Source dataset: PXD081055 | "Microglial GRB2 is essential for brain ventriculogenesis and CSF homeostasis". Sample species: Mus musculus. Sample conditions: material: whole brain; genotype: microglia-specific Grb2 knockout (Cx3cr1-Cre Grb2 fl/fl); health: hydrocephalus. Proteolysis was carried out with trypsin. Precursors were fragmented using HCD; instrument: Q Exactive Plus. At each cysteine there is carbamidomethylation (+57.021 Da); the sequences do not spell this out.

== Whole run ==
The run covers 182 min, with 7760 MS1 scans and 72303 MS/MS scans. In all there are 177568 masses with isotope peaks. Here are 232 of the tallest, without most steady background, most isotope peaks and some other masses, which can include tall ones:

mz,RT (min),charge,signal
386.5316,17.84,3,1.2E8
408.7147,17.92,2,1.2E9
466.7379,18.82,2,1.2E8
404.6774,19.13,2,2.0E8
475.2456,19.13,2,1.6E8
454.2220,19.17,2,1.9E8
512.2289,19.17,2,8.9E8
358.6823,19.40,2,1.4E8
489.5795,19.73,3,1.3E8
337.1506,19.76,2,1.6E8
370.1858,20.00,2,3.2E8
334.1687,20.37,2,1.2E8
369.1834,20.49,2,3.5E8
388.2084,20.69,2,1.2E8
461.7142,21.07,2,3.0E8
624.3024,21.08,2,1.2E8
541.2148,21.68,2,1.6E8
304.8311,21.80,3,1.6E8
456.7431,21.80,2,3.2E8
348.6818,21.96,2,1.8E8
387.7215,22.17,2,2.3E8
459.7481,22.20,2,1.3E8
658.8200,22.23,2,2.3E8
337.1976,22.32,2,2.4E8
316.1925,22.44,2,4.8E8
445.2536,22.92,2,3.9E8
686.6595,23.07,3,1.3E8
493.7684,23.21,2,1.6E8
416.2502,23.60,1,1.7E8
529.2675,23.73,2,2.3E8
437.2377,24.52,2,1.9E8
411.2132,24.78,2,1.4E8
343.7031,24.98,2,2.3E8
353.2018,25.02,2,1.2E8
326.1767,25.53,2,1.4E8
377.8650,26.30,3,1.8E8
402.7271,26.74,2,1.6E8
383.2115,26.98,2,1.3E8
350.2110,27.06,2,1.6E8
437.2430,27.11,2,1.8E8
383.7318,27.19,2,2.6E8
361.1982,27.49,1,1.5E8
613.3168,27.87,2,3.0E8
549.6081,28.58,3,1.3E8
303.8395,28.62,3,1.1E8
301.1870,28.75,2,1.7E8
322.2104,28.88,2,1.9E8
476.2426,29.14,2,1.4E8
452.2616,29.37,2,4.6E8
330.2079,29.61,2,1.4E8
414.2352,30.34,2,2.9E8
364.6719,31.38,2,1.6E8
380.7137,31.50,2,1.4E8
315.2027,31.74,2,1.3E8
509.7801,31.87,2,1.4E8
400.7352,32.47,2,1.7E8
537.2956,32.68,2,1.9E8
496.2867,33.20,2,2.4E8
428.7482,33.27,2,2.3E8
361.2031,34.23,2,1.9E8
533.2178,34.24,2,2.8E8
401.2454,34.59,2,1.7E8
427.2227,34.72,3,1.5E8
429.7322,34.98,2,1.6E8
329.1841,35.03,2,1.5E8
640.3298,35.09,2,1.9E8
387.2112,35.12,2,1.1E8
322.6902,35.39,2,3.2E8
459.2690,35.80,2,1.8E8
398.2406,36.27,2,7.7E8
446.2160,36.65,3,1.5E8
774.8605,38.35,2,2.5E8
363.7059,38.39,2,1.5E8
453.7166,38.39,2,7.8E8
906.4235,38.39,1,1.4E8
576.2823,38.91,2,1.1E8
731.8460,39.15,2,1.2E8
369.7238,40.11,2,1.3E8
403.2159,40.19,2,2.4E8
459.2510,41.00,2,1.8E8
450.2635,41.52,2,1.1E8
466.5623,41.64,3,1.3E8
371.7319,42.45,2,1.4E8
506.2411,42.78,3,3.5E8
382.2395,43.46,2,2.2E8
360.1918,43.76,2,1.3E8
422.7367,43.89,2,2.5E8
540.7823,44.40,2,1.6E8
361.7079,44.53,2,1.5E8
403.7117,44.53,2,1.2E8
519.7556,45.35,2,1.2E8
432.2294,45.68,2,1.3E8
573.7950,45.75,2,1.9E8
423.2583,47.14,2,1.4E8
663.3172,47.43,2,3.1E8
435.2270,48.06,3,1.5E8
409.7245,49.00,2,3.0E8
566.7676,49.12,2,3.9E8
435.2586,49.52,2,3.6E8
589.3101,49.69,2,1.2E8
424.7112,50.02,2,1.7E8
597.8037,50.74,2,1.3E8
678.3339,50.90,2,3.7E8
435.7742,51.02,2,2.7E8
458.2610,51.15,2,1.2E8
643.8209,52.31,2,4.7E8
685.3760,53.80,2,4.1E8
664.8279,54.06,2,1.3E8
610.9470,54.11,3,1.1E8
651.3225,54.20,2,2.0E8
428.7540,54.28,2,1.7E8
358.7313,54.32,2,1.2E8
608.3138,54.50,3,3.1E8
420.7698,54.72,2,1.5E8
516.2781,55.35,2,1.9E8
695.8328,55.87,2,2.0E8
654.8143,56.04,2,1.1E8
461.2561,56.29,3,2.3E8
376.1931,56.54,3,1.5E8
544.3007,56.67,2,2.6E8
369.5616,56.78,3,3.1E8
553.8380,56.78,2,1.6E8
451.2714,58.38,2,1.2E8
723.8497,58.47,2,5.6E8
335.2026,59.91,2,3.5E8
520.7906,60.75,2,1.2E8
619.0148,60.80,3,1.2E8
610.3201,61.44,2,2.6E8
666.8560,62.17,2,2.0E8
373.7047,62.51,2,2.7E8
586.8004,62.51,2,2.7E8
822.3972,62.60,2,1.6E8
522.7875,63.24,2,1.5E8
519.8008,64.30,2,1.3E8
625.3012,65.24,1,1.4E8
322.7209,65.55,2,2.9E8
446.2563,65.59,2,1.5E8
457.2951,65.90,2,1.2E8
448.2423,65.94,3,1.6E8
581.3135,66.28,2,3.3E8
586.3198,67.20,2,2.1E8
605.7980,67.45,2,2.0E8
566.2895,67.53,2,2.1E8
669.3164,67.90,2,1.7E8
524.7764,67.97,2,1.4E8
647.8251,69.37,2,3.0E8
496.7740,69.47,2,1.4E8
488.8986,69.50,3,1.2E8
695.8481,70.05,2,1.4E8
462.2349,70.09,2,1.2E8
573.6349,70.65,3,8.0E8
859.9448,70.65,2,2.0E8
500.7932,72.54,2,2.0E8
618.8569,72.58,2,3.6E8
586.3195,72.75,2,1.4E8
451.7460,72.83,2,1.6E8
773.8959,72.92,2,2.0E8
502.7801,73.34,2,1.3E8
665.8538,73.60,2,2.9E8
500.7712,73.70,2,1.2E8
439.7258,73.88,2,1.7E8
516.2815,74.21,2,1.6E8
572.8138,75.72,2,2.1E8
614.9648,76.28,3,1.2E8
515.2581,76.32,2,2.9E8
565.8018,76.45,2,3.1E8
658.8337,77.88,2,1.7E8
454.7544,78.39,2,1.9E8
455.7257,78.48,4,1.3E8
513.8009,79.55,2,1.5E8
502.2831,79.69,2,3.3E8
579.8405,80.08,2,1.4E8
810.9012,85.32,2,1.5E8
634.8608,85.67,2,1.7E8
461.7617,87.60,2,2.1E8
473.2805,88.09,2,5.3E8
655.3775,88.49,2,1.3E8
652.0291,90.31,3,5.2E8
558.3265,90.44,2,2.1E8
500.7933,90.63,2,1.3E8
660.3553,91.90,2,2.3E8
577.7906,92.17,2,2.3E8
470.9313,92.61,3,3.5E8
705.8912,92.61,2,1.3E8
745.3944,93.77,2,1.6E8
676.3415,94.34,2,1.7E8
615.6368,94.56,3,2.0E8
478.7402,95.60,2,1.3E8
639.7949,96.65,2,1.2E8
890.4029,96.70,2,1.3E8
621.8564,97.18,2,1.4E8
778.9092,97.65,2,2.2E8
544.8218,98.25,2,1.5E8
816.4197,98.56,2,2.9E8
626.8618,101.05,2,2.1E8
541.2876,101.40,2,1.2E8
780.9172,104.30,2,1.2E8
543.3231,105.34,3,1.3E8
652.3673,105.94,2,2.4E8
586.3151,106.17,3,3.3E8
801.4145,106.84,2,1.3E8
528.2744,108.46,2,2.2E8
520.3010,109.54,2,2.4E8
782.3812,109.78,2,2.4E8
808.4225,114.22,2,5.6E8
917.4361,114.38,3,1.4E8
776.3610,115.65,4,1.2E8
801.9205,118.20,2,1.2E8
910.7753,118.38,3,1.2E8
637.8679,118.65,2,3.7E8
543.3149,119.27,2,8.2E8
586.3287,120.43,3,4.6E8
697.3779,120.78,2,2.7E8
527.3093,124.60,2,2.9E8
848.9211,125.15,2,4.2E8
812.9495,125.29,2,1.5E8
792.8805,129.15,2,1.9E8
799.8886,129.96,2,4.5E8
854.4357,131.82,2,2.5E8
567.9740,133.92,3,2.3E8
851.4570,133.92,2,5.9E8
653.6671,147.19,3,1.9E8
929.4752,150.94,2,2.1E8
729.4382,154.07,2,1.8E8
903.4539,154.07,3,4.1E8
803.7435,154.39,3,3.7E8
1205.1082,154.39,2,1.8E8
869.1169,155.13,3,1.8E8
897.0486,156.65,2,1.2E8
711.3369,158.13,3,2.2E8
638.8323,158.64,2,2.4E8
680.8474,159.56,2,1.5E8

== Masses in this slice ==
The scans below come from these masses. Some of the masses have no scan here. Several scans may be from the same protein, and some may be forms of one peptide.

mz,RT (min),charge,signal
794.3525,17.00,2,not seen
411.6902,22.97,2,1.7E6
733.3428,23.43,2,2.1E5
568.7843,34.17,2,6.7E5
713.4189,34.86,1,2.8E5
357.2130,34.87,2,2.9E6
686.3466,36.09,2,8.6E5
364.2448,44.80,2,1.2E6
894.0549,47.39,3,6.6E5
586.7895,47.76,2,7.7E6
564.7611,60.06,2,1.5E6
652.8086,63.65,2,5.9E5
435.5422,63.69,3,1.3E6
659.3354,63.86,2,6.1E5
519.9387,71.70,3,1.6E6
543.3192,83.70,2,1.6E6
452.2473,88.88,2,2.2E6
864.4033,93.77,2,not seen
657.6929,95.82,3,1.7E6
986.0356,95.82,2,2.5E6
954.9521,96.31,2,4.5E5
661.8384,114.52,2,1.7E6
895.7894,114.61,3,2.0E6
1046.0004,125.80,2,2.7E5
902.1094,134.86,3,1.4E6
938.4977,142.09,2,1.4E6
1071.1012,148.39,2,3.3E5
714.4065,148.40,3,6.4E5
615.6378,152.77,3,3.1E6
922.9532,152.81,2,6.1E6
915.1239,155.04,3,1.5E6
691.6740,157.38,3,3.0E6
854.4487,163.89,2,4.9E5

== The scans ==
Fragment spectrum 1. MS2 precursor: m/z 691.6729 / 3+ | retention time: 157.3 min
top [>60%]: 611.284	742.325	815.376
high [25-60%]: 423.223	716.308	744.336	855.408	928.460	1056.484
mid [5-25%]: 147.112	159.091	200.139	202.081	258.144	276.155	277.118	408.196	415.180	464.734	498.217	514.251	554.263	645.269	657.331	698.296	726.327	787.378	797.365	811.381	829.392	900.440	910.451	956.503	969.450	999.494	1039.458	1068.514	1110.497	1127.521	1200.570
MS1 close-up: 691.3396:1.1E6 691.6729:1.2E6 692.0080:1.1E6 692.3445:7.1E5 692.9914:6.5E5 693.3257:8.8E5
Top candidate: [Acetyl]-AAAAM[Oxidation]AVSEAWPELELAER - 0.60; alternatively SMAPEPTQSSTVTSSAQHVK - 0.05
Marked peaks (first sequence): y8 (956.503), y16-H2O 2+ (900.440), imm W (159.091)

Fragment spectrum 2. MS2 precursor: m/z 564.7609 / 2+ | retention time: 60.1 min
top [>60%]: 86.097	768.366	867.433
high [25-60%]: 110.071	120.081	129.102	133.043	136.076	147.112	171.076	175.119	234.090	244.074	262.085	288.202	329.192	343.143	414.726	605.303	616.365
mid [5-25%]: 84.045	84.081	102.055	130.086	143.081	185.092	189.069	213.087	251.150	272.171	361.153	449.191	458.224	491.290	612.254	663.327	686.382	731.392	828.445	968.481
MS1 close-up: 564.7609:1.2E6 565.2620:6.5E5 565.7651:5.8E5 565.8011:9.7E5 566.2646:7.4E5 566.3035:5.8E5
Top candidate: CTVYFEGPR - 0.99
Marked peaks: y1 (175.119), y2 (272.171), y3 (329.192), y5 (605.303), y6 (768.366), y7 (867.433), y8 (968.481), b2 (262.085), b3 (361.153), b2-H2O (244.074), b3-H2O (343.143), a1 (133.043), a2 (234.090), imm E-H2O (84.045), imm E (102.055), imm F (120.081), imm Y (136.076)

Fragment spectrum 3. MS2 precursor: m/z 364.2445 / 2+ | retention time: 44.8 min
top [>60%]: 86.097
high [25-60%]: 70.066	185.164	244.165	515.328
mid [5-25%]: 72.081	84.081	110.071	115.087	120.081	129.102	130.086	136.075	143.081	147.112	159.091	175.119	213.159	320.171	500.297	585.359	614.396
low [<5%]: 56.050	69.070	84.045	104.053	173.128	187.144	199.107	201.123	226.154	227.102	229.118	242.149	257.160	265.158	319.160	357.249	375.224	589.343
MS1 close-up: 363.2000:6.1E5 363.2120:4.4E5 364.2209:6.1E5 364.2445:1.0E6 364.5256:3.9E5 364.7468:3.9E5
Top candidate: IVGAIVR - 0.80
Marked peaks: y1 (175.119), y5 (515.328), y6 (614.396), b2 (213.159), y2-NH3 (257.160), a2 (185.164), GAI internal (242.149), imm V (72.081), imm L/I (86.097)

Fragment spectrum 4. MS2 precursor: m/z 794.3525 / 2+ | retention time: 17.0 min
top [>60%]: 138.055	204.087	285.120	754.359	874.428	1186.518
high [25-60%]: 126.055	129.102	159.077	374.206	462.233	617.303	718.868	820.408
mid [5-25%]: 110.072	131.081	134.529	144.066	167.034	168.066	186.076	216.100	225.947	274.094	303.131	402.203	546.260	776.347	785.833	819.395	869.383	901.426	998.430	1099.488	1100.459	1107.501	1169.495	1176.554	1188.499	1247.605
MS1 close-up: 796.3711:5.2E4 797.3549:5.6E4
Top candidate: TGSGVSTEDHAGNNNK - 0.99
Marked peaks: y5 (546.260), y6 (617.303), y7 (754.359), y8 (869.383), y9 (998.430), y10 (1099.488), y11 (1186.518), b2 (159.077), b4 (303.131), b5 (402.203), y1-H2O (129.102), y11-NH3 (1169.495), b4-H2O (285.120), a2 (131.081), a5 (374.206), precursor-NH3 2+ (785.833), imm H (110.072)

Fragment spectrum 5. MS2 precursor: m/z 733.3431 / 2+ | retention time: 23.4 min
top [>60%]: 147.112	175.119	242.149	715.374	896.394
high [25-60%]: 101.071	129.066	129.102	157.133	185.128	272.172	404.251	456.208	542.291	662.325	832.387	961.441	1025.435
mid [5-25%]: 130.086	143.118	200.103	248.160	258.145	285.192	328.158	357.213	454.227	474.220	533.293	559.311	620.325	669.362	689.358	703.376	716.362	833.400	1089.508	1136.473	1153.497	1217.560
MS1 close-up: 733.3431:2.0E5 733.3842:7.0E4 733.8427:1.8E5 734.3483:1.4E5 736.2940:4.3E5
Top candidate: LAGAQESM[Oxidation]CQQVK - 0.99
Marked peaks: y1 (147.112), y5 (662.325), y7 (896.394), y8 (1025.435), y9 (1153.497), b2 (185.128), b3 (242.149), y1-H2O (129.102), y1-NH3 (130.086), y3-NH3 (357.213), y8-CH4SO (961.441), y9-NH3 (1136.473), y11-CH4SO (1217.560), a2 (157.133), AGA internal (200.103), AGAQ internal (328.158), imm Q (101.071)

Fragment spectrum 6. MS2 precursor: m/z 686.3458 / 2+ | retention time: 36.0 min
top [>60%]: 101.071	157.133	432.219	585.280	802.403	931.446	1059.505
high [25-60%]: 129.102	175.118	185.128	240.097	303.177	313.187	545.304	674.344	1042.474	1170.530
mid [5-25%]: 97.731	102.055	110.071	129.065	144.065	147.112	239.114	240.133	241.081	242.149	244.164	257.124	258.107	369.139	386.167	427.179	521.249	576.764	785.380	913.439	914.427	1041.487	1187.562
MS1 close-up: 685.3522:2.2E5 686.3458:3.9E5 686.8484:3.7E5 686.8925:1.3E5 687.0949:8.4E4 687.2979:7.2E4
Top candidate: ALQQEQEIEQR - 0.99
Marked peaks: y1 (175.118), y2 (303.177), y3 (432.219), y4 (545.304), y5 (674.344), y6 (802.403), y7 (931.446), y8 (1059.505), y9 (1187.562), b2 (185.128), b3 (313.187), y6-NH3 (785.380), y7-H2O (913.439), y7-NH3 (914.427), y8-H2O (1041.487), y8-NH3 (1042.474), y8-H2O 2+ (521.249), y9-NH3 (1170.530), y9-H2O 2+ (585.280), a2 (157.133), QE-H2O internal (240.097), LQ internal (242.149), QQ internal (257.124), QE internal (258.107), QQE internal (386.167), imm Q (101.071), imm E (102.055)

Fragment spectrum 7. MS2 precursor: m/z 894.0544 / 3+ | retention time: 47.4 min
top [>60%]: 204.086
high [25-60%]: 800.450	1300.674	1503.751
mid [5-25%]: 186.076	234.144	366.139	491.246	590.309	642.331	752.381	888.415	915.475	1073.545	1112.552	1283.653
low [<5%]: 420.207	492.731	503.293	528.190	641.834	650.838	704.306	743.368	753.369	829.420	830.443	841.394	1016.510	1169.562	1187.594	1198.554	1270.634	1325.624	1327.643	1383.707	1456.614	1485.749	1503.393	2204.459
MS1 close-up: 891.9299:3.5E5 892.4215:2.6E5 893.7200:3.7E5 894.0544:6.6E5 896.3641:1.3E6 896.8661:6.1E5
Top candidate: LN[Glycan:HexNAc2Hex6]GTDPIVAADSK via the M+1 peak - 0.90
Marked peaks: y2 (234.144), y4 (420.207), y5 (491.246), y6 (590.309), y8 (800.450), y9 (915.475), y10 (1016.510), y11 (1073.545), y12 (1187.594), y12-H2O (1169.562), ox HexNAc-H2O (186.076), ox HexNAc (204.086), ox HexHexNAc (366.139), ox Hex2HexNAc (528.190), Y0 2+ (650.838), Y1 2+ (752.381), Y0 (1300.674), Y1 (1503.751)

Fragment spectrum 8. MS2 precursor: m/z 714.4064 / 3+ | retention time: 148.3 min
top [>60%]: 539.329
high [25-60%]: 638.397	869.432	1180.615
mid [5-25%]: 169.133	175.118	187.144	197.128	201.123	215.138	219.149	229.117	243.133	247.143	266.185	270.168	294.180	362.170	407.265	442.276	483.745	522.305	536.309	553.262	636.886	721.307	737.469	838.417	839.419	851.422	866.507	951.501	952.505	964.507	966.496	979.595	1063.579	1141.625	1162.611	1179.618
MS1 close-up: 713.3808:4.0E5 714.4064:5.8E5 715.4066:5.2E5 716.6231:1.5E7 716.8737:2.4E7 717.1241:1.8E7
Top candidate: EGPSSIVQAPPVLEVVPPLGR - 0.90
Marked peaks: y1 (175.118), y4 (442.276), y5 (539.329), y5 2+ (270.168), y6 (638.397), y7 (737.469), y8 (866.507), y9 (979.595), y12 2+ (636.886), b9 (869.432), b10 (966.496), b12 (1162.611), y5-NH3 (522.305), b6-H2O (553.262), b9-H2O (851.422), PV-CO internal (169.133), PV internal (197.128), SI internal (201.123), LE-CO internal (215.138), EV internal (229.117), LE internal (243.133), PPV internal (294.180), PPVL internal (407.265), PPVLE internal (536.309)

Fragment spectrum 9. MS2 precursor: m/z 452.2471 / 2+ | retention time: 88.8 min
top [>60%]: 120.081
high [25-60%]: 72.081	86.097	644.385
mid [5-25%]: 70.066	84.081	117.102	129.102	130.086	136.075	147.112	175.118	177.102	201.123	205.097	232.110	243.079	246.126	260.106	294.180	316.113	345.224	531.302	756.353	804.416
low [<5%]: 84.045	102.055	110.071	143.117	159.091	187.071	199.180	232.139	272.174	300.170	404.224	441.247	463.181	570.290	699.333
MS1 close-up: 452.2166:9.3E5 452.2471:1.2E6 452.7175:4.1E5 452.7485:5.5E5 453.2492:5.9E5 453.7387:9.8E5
Top candidate: VCLWIGR - 0.99
Marked peaks: y1 (175.118), y2 (232.139), y3 (345.224), y4 (531.302), y5 (644.385), y6 (804.416), b2 (260.106), a2 (232.110), LW-CO internal (272.174), LW internal (300.170), imm V (72.081), imm L/I (86.097), imm W (159.091)

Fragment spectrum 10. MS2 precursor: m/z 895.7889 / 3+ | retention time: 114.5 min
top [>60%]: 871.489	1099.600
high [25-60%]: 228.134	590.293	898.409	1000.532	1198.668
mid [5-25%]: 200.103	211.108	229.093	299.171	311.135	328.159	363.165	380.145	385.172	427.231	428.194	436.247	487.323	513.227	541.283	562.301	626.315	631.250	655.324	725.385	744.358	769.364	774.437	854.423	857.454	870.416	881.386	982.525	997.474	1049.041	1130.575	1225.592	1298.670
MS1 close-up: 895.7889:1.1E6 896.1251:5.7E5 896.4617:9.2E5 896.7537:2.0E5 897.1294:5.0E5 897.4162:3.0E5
Top candidate: VQAQYPGICINNEVVEPSAEQIVK - 0.99
Marked peaks: y4 (487.323), y7 (774.437), y8 (871.489), y8 2+ (436.247), y9 (1000.532), y10 (1099.600), y11 (1198.668), b2 (228.134), b3 (299.171), b4 (427.231), b5 (590.293), b8 (857.454), b10 (1130.575), y9-H2O (982.525), b2-NH3 (211.108), a5 (562.301), QA internal (200.103), NN internal (229.093), QAQ internal (328.159), AQY internal (363.165), EPSA internal (385.172), PGIC internal (428.194), PSAEQ internal (513.227), PGICI internal (541.283), PSAEQI internal (626.315), PGICIN internal (655.324)

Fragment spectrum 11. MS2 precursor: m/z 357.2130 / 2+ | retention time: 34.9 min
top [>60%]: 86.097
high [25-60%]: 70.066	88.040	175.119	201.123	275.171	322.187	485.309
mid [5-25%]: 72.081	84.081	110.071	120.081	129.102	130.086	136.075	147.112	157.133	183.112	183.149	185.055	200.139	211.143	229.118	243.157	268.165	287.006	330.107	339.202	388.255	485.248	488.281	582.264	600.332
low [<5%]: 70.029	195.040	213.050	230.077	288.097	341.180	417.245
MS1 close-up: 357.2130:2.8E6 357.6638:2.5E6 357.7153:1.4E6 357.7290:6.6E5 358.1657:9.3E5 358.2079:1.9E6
Top candidate: LDPIGAK - 0.99
Marked peaks: y1 (147.112), y3 (275.171), y4 (388.255), y5 (485.309), y5 2+ (243.157), y6 (600.332), b2 (229.118), y1-H2O (129.102), y1-NH3 (130.086), y2-H2O (200.139), a2 (201.123), PI-CO internal (183.149), PI internal (211.143), PIG internal (268.165), PIGA internal (339.202), imm P (70.066), imm K-NH3 (84.081), imm L/I (86.097), imm D (88.040)

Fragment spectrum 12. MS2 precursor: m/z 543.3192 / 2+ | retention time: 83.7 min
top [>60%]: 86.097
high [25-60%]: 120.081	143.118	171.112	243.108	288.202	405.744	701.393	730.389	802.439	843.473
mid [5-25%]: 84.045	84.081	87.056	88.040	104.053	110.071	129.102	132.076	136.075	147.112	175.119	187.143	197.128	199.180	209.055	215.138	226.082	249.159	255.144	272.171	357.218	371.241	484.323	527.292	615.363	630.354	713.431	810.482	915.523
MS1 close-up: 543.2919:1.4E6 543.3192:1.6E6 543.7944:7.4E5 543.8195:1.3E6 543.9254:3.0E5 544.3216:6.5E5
Top candidate: AVITANLDIR - 0.99
Marked peaks: y1 (175.119), y2 (288.202), y5 (630.354), y6 (701.393), y7 (802.439), y8 (915.523), b2 (171.112), a2 (143.118), imm L/I (86.097), imm N (87.056), imm D (88.040)
Looks chimeric with: NQIDMLVPR, 2+, precursor 543.29. Ions: b2 (243.108), y2 (272.171), y3 (371.241), y4 (484.323), y5 (615.363), y6 (730.389), y7 (843.473)

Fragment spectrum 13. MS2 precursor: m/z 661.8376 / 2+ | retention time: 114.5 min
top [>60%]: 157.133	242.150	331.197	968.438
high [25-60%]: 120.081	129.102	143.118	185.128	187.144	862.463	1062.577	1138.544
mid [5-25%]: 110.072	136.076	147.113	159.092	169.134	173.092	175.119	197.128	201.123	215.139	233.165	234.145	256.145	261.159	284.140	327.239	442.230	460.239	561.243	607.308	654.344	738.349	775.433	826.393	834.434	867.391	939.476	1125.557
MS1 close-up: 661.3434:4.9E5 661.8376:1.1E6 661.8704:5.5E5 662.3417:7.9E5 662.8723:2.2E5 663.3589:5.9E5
Top candidate: ALGITEMFEPSK - 0.99
Marked peaks: y1 (147.113), y2 (234.145), y3 (331.197), y4 (460.239), y5 (607.308), y6 (738.349), y7 (867.391), y8 (968.438), y10 (1138.544), b2 (185.128), b3 (242.150), y1-H2O (129.102), y4-H2O (442.230), a2 (157.133), IT-CO internal (187.144), IT-H2O internal (197.128), IT internal (215.139), imm F (120.081)

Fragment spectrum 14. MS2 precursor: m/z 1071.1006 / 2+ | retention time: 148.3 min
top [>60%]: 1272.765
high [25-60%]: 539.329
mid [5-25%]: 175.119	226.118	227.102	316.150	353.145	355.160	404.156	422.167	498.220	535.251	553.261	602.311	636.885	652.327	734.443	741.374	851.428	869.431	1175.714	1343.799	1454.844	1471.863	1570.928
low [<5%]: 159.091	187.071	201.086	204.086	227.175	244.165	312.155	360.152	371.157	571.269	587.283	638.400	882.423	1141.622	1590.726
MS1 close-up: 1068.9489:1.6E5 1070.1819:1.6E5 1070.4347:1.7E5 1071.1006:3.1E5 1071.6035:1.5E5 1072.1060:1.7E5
Same neutral mass as scan 8, at another charge and at about the same time. Recurring here: scan 8's b9, y1, y5, y6 and y12 2+.
Top candidate: EGPSSIVQAPPVLEVVPPLGR - 0.99
Marked peaks: y1 (175.119), y5 (539.329), y6 (638.400), y11 (1175.714), y12 (1272.765), y12 2+ (636.885), y13 (1343.799), y14 (1471.863), y15 (1570.928), b2 (187.071), b4 (371.157), b6 (571.269), b9 (869.431), y14-NH3 (1454.844), b4-H2O (353.145), b6-H2O (553.261), b7-H2O (652.327), b9-H2O (851.428)

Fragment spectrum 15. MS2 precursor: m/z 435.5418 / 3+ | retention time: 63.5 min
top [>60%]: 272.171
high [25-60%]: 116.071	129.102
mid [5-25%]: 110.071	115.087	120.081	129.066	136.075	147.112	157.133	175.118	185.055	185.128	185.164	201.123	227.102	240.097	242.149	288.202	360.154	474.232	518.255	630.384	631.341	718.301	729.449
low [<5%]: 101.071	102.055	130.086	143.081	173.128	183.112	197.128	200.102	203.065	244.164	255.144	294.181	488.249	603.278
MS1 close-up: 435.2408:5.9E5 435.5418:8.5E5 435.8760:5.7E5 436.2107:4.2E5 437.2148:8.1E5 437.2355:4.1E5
Top candidate: DDKPFDLSDPR - 0.99
Marked peaks: y1 (175.118), y2 (272.171), y4 (474.232), b5 (603.278), b6 (718.301), y2-NH3 (255.144), a2 (203.065), LS-CO internal (173.128), LS-H2O internal (183.112), LS internal (201.123), PFD internal (360.154), DKPF internal (488.249), imm F (120.081)

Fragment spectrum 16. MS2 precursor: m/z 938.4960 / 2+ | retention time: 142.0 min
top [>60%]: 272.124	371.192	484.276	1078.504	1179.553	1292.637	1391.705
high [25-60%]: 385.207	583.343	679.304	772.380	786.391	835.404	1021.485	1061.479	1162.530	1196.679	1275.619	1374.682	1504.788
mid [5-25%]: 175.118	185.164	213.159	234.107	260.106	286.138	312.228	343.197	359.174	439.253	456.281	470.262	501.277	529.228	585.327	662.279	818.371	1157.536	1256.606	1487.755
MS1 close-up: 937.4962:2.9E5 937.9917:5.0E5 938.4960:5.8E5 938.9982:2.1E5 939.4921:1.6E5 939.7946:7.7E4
Top candidate: EAAVLVEDM[Oxidation]TQLLDRR via the M+1 peak - 0.40
Marked peaks: y1 (175.118), y10 (1292.637), y11 (1391.705), y12 (1504.788), b3 (272.124), b4 (371.192), b5 (484.276), b6 (583.343), y11-NH3 (1374.682), y12-NH3 (1487.755), a4 (343.197), a5 (456.281), VLV internal (312.228), QLLD internal (470.262)

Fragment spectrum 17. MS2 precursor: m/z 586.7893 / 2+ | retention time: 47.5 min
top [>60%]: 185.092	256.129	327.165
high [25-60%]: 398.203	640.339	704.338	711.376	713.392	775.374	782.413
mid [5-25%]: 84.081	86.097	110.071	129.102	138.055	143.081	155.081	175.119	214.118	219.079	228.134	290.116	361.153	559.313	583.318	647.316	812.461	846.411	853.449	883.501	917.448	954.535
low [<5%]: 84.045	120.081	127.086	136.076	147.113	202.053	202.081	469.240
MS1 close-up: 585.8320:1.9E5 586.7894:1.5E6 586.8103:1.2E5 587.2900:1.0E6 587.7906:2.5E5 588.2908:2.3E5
Top candidate: [Acetyl]-AAAAAAGPEM[Oxidation]VR - 0.99
Marked peaks: y1 (175.119), y5 (647.316), y6 (704.338), y7 (775.374), y8 (846.411), y9 (917.448), b2 (185.092), b3 (256.129), b4 (327.165), b5 (398.203), b6 (469.240), y5-CH4SO (583.318), y6-CH4SO (640.339), y7-CH4SO (711.376), y8-CH4SO (782.413), y9-CH4SO (853.449), a3 (228.134), GP-CO internal (127.086), AA internal (143.081), GP internal (155.081), AAA internal (214.118), imm E-H2O (84.045)

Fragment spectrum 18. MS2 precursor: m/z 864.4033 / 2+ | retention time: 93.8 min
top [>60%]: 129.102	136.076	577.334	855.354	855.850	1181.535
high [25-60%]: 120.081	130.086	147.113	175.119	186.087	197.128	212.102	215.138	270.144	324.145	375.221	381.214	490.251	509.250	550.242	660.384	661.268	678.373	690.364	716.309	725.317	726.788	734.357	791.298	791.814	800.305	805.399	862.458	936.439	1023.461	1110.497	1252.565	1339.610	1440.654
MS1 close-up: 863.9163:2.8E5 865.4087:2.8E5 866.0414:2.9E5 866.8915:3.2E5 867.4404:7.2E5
Top candidate: SSITSAASSMDSLDIDK - 0.99
Marked peaks: y1 (147.113), y3 (375.221), y4 (490.251), y6 (690.364), y7 (805.399), y8 (936.439), y9 (1023.461), y10 (1110.497), y11 (1181.535), y12 (1252.565), y13 (1339.610), y14 (1440.654), y1-H2O (129.102), y1-NH3 (130.086), b3-H2O (270.144)

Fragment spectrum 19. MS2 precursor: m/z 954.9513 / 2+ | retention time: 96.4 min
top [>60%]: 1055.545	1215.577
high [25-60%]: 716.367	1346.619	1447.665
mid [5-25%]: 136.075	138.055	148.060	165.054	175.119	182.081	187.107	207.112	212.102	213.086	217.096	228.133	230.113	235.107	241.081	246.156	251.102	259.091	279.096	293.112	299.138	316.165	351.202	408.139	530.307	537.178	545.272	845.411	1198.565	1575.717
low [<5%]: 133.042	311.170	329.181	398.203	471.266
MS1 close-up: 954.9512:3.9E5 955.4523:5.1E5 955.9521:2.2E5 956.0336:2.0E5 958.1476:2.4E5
Top candidate: FSVQTMCPIEGEGNIAR - 0.99
Marked peaks: y1 (175.119), y2 (246.156), y5 (530.307), y7 (716.367), y8 (845.411), y10 (1055.545), y11 (1215.577), y12 (1346.619), y13 (1447.665), y14 (1575.717), b2 (235.107), b2-H2O (217.096), b3-H2O (316.165), b5-H2O (545.272), a2 (207.112), SV internal (187.107), QT-H2O internal (212.102), VQ internal (228.133), QT internal (230.113), VQT-H2O internal (311.170), VQT internal (329.181), imm C(cam) (133.042)

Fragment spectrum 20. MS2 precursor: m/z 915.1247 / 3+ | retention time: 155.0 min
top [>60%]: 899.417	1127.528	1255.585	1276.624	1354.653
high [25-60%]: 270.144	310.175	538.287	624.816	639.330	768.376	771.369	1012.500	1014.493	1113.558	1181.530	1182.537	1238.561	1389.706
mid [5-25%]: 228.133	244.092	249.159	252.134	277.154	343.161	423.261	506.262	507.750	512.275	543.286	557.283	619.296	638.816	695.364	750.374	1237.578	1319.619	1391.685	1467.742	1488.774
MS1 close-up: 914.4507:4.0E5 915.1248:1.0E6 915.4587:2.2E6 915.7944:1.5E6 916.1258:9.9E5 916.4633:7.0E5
Top candidate: APTIEQMKDVYIVQDLMETDLYK - 0.99
Marked peaks: y2 (310.175), y3 (423.261), y4 (538.287), y5 (639.330), y6 (768.376), y7 (899.417), y8 (1012.500), y9 (1127.528), y10 (1255.585), y11 (1354.653), y12 (1467.742), b3 (270.144), b5 (512.275), b7 (771.369), b9 (1014.493), b9 2+ (507.750), b10 (1113.558), b10 2+ (557.283), b11 (1276.624), b11 2+ (638.816), b12 (1389.706), b12 2+ (695.364), b13 (1488.774), y10-H2O (1237.578), y10-NH3 (1238.561), y10-H2O 2+ (619.296), b3-H2O (252.134), VQ internal (228.133), QD internal (244.092), YI-CO internal (249.159), YI internal (277.154), VQD internal (343.161), KDVY internal (506.262)

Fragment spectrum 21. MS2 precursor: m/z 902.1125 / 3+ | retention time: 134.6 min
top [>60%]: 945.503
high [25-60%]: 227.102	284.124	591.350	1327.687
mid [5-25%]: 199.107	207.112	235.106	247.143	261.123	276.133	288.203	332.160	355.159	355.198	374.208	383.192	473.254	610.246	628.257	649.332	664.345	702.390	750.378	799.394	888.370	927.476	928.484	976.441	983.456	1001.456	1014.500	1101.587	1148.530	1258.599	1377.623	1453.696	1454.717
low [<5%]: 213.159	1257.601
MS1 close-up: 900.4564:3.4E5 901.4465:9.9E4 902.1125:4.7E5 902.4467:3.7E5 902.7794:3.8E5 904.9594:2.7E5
Top candidate: GAGPESEPYIFQTPEGVPEQPSFLK - 0.90
Marked peaks: y5 (591.350), y8 (945.503), y8 2+ (473.254), y10 (1101.587), y12 (1327.687), y12 2+ (664.345), b7 (628.257), b9 (888.370), b10 (1001.456), b11 (1148.530), b13 (1377.623), y8-NH3 (928.484), b7-H2O (610.246), b10-H2O (983.456), TP internal (199.107), SF-CO internal (207.112), PE internal (227.102), SF internal (235.106), PY internal (261.123), FQ internal (276.133), GPE internal (284.124), PSF internal (332.160), PEQ internal (355.159), PYI internal (374.208), PEGV internal (383.192), PYIFQ internal (649.332), PYIFQT internal (750.378)

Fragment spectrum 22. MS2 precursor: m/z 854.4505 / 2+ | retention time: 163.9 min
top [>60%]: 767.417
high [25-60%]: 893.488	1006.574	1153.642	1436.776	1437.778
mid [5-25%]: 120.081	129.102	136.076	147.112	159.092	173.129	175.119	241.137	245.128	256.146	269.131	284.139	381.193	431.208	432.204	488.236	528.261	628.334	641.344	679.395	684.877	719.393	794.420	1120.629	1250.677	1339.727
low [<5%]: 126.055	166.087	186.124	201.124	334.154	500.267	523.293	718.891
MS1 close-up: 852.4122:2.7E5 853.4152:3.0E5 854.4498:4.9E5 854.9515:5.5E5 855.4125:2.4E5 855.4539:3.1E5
Top candidate: SSPPWFIVDRPFLF - 0.99
Marked peaks: y1 (166.087), y4 (523.293), y5 (679.395), y6 (794.420), y7 (893.488), y8 (1006.574), y9 (1153.642), y10 (1339.727), y11 (1436.776), y11 2+ (718.891), y12 2+ (767.417), PF internal (245.128), PW-CO internal (256.146), PW internal (284.139), WF internal (334.154), PPW internal (381.193), PWF internal (431.208), PPWF internal (528.261), PPWFI internal (641.344), imm F (120.081), imm W (159.092), y11 isotope (1437.778)

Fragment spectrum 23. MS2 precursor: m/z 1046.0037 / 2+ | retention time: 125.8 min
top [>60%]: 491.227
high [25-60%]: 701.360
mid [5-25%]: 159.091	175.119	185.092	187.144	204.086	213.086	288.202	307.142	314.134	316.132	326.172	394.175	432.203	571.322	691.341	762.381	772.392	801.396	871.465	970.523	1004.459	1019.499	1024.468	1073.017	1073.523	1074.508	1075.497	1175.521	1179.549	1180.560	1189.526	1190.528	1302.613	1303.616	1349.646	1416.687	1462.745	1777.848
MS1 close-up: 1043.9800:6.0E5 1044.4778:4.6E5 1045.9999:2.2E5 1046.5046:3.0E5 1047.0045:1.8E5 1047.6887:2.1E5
Top candidate: DPTPSMLGLCGSLASIPSCK - 0.99
Marked peaks: y2 (307.142), y3 (394.175), y4 (491.227), y6 (691.341), y7 (762.381), y11 (1179.549), y13 (1349.646), y14 (1462.745), y17 (1777.848), b2 (213.086), b3 (314.134), a2 (185.092), PSM internal (316.132), y11 isotope (1180.560)

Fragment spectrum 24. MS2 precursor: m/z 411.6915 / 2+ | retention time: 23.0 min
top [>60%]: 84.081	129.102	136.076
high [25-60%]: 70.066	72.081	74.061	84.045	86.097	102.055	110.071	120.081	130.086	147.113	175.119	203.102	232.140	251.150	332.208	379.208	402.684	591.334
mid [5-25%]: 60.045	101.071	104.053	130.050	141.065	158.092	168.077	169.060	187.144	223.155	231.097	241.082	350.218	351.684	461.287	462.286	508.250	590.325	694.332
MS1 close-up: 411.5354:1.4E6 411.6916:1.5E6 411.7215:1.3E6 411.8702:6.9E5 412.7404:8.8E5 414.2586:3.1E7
Top candidate: QGEEFGR - 0.99
Marked peaks: y1 (175.119), y2 (232.140), y3 (379.208), y4 (508.250), b2-H2O (168.077), b2-NH3 (169.060), a1 (101.071), a2 (158.092), precursor-H2O 2+ (402.684), imm E-H2O (84.045), imm E (102.055), imm F (120.081)

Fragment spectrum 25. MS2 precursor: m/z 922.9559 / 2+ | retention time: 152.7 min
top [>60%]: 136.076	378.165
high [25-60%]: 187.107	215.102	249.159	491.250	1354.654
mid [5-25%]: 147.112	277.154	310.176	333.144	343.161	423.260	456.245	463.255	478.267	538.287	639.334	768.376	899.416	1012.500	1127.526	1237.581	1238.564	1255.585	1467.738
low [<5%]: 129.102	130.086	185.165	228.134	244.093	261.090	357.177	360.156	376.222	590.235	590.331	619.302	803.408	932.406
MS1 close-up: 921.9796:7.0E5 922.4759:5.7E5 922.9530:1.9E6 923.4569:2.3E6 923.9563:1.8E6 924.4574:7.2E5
Compared with scan 20, the neutral mass is about 898.46 Da lighter. Shared peaks include scan 20's y5, y6, y7, y8, y9, y10, y11 and y12. Moved by the same mass: scan 20's b10 to 215.102 (b2 here), b11 to 378.165 (b3 here), b12 to 491.250 (b4 here).
Top candidate: DVYIVQDLMETDLYK - 0.99
Marked peaks: y1 (147.112), y2 (310.176), y3 (423.260), y4 (538.287), y5 (639.334), y6 (768.376), y7 (899.416), y8 (1012.500), y9 (1127.526), y10 (1255.585), y11 (1354.654), y12 (1467.738), b2 (215.102), b3 (378.165), b4 (491.250), y1-H2O (129.102), y1-NH3 (130.086), y10-H2O (1237.581), y10-NH3 (1238.564), b3-H2O (360.156), a2 (187.107), a4 (463.255), VQ internal (228.134), QD internal (244.093), YI-CO internal (249.159), ME internal (261.090), YI internal (277.154), VQD internal (343.161), QDL internal (357.177), VYI internal (376.222), IVQD internal (456.245), imm Y (136.076)

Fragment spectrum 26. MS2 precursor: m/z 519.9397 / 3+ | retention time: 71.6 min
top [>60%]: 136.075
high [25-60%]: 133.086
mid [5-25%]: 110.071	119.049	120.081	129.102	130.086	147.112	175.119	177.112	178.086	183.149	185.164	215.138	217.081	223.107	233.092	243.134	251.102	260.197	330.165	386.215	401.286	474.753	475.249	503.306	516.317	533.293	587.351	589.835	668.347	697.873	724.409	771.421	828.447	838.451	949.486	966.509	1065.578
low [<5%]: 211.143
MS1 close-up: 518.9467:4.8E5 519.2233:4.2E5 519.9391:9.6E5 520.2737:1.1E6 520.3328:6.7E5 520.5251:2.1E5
Top candidate: YSELVQNHADLLR - 0.99
Marked peaks: y1 (175.119), y3 (401.286), y4 (516.317), y5 (587.351), y6 (724.409), y7 (838.451), y8 (966.509), y9 (1065.578), y9 2+ (533.293), y10 2+ (589.835), y12 2+ (697.873), b2 (251.102), y8-NH3 (949.486), y8-H2O 2+ (474.753), y8-NH3 2+ (475.249), b2-H2O (233.092), a2 (223.107), EL-CO internal (215.138), SE internal (217.081), EL internal (243.134), SEL internal (330.165), imm H (110.071), imm Y (136.075)

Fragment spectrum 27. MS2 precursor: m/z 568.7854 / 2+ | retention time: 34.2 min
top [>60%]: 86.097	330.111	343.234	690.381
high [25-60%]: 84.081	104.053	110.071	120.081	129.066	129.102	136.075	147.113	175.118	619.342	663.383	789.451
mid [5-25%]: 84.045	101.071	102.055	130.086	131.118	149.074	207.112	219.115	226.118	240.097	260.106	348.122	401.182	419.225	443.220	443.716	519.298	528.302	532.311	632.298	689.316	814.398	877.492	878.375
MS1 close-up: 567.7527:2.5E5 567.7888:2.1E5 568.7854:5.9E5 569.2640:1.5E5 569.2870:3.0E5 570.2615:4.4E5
Top candidate: EAM[Oxidation]VASLGNTK - 0.99
Marked peaks: y1 (147.113), y4 (419.225), y5 (532.311), y6 (619.342), y7 (690.381), y8 (789.451), b3 (348.122), y1-H2O (129.102), y1-NH3 (130.086), b3-H2O (330.111), a1 (102.055), imm E-H2O (84.045), imm K-NH3 (84.081), imm L/I (86.097), imm M (104.053)

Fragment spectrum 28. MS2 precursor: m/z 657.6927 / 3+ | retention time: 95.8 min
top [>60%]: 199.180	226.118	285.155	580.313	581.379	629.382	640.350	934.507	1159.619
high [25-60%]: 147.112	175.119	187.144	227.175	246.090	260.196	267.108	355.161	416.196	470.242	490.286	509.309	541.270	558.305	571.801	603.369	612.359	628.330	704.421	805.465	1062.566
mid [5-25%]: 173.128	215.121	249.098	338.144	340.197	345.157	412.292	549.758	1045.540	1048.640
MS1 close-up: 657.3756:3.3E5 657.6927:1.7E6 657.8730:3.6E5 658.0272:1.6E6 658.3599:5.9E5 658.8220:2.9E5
Top candidate: IITNGELAPQETTITEIK - 0.99
Marked peaks: y1 (147.112), y2 (260.196), y4 (490.286), y5 (603.369), y6 (704.421), y7 (805.465), y8 (934.507), y9 (1062.566), y10 (1159.619), y10 2+ (580.313), b2 (227.175), b6 (628.330), y9-NH3 (1045.540), y10-NH3 2+ (571.801), a2 (199.180), PQ internal (226.118), PQE internal (355.161)

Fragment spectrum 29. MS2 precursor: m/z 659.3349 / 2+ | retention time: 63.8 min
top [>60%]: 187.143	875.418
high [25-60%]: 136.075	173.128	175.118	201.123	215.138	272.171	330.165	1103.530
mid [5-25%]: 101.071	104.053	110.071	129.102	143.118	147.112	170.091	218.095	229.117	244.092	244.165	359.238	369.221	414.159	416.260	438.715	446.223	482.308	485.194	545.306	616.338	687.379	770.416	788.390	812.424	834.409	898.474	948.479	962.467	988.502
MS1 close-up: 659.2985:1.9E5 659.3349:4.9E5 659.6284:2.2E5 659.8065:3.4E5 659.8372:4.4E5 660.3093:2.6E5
Top candidate: TLDISENEIQR - 0.99
Marked peaks: y1 (175.118), y3 (416.260), y4 (545.306), y6 (788.390), y7 (875.418), y8 (988.502), y9 (1103.530), b2 (215.138), b3 (330.165), a2 (187.143), IS-CO internal (173.128), IS internal (201.123), LD internal (229.117), EN internal (244.092), imm Q (101.071)

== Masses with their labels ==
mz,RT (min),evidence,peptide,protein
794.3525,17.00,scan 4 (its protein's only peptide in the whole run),TGSGVSTEDHAGNNNK,Pnma8b (rests on one peptide)
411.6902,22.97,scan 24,QGEEFGR,Ak5
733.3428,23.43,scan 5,LAGAQESM[Oxidation]CQQVK,Hip1
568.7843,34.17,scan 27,EAM[Oxidation]VASLGNTK,Ak5
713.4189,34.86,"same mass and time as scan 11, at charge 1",LDPIGAK,Grpel1
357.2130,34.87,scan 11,LDPIGAK,Grpel1
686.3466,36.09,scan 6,ALQQEQEIEQR,Gatad2b
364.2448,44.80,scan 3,IVGAIVR (uncertain),"Lrrc47, if the peptide is right"
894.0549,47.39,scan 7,LN[Glycan:HexNAc2Hex6]GTDPIVAADSK via the M+1 peak,Lrp1
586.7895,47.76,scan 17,[Acetyl]-AAAAAAGPEM[Oxidation]VR,Mapk1
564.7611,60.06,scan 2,CTVYFEGPR,Lrp1
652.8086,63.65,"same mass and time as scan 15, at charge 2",DDKPFDLSDPR,Chl1
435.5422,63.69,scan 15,DDKPFDLSDPR,Chl1
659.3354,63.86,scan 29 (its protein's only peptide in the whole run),TLDISENEIQR,Lrsam1 (rests on one peptide)
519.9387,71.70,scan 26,YSELVQNHADLLR,Hip1
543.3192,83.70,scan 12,AVITANLDIR,Chl1
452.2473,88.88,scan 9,VCLWIGR,Lrp1
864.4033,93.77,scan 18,SSITSAASSMDSLDIDK,Raph1
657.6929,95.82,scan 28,IITNGELAPQETTITEIK,Ak5
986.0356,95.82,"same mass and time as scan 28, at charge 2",IITNGELAPQETTITEIK,Ak5
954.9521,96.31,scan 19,FSVQTMCPIEGEGNIAR,Aimp2
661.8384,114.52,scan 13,ALGITEMFEPSK,Serpine2
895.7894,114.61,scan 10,VQAQYPGICINNEVVEPSAEQIVK,Hnmt
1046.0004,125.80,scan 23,DPTPSMLGLCGSLASIPSCK,Rundc3a
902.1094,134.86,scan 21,GAGPESEPYIFQTPEGVPEQPSFLK,Chl1
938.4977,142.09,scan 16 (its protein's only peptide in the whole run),EAAVLVEDM[Oxidation]TQLLDRR via the M+1 peak (only a guess),"Zscan22, if the peptide is right (rests on one peptide)"
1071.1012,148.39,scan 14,EGPSSIVQAPPVLEVVPPLGR,Cdc42ep4
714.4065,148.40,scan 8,EGPSSIVQAPPVLEVVPPLGR,Cdc42ep4
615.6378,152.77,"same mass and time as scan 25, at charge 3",DVYIVQDLMETDLYK,Mapk1 (or a close relative)
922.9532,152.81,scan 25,DVYIVQDLMETDLYK,Mapk1 (or a close relative)
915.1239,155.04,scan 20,APTIEQMKDVYIVQDLMETDLYK,Mapk1
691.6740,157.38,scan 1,[Acetyl]-AAAAM[Oxidation]AVSEAWPELELAER (uncertain),"Lrrc47, if the peptide is right"
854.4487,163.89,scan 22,SSPPWFIVDRPFLF,Serpine2

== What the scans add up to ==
- Scans 2, 7 and 9: 3 peptides of Prolow-density lipoprotein receptor-related protein 1 (Lrp1, Q91ZX7). These scans cover residues 3709-3715, 4075-4087 and 4331-4339 of its 4545 residues.
- Scans 5 and 26: 2 peptides of Huntingtin-interacting protein 1 (Hip1, Q8VD75). These scans cover residues 475-487 and 597-609 of its 1029 residues.
- Scans 12, 15 and 21: 3 peptides of Neural cell adhesion molecule L1-like protein (Chl1, P70232). These scans cover residues 72-82, 503-512 and 899-923 of its 1209 residues.
- Scans 13 and 22: 2 peptides of Glia-derived nexin (Serpine2, Q07235). These scans cover residues 310-321 and 365-378 of its 397 residues.
- Scans 17, 20 and 25: 3 peptides of Mitogen-activated protein kinase 1 (Mapk1, P63085). These scans cover residues 2-13 and 90-112 of its 358 residues. 1 of the peptides could also come from a close relative.
- Scans 24, 27 and 28: 3 peptides of Adenylate kinase isoenzyme 5 (Ak5, Q920P5). These scans cover residues 186-203, 446-456 and 469-475 of its 562 residues.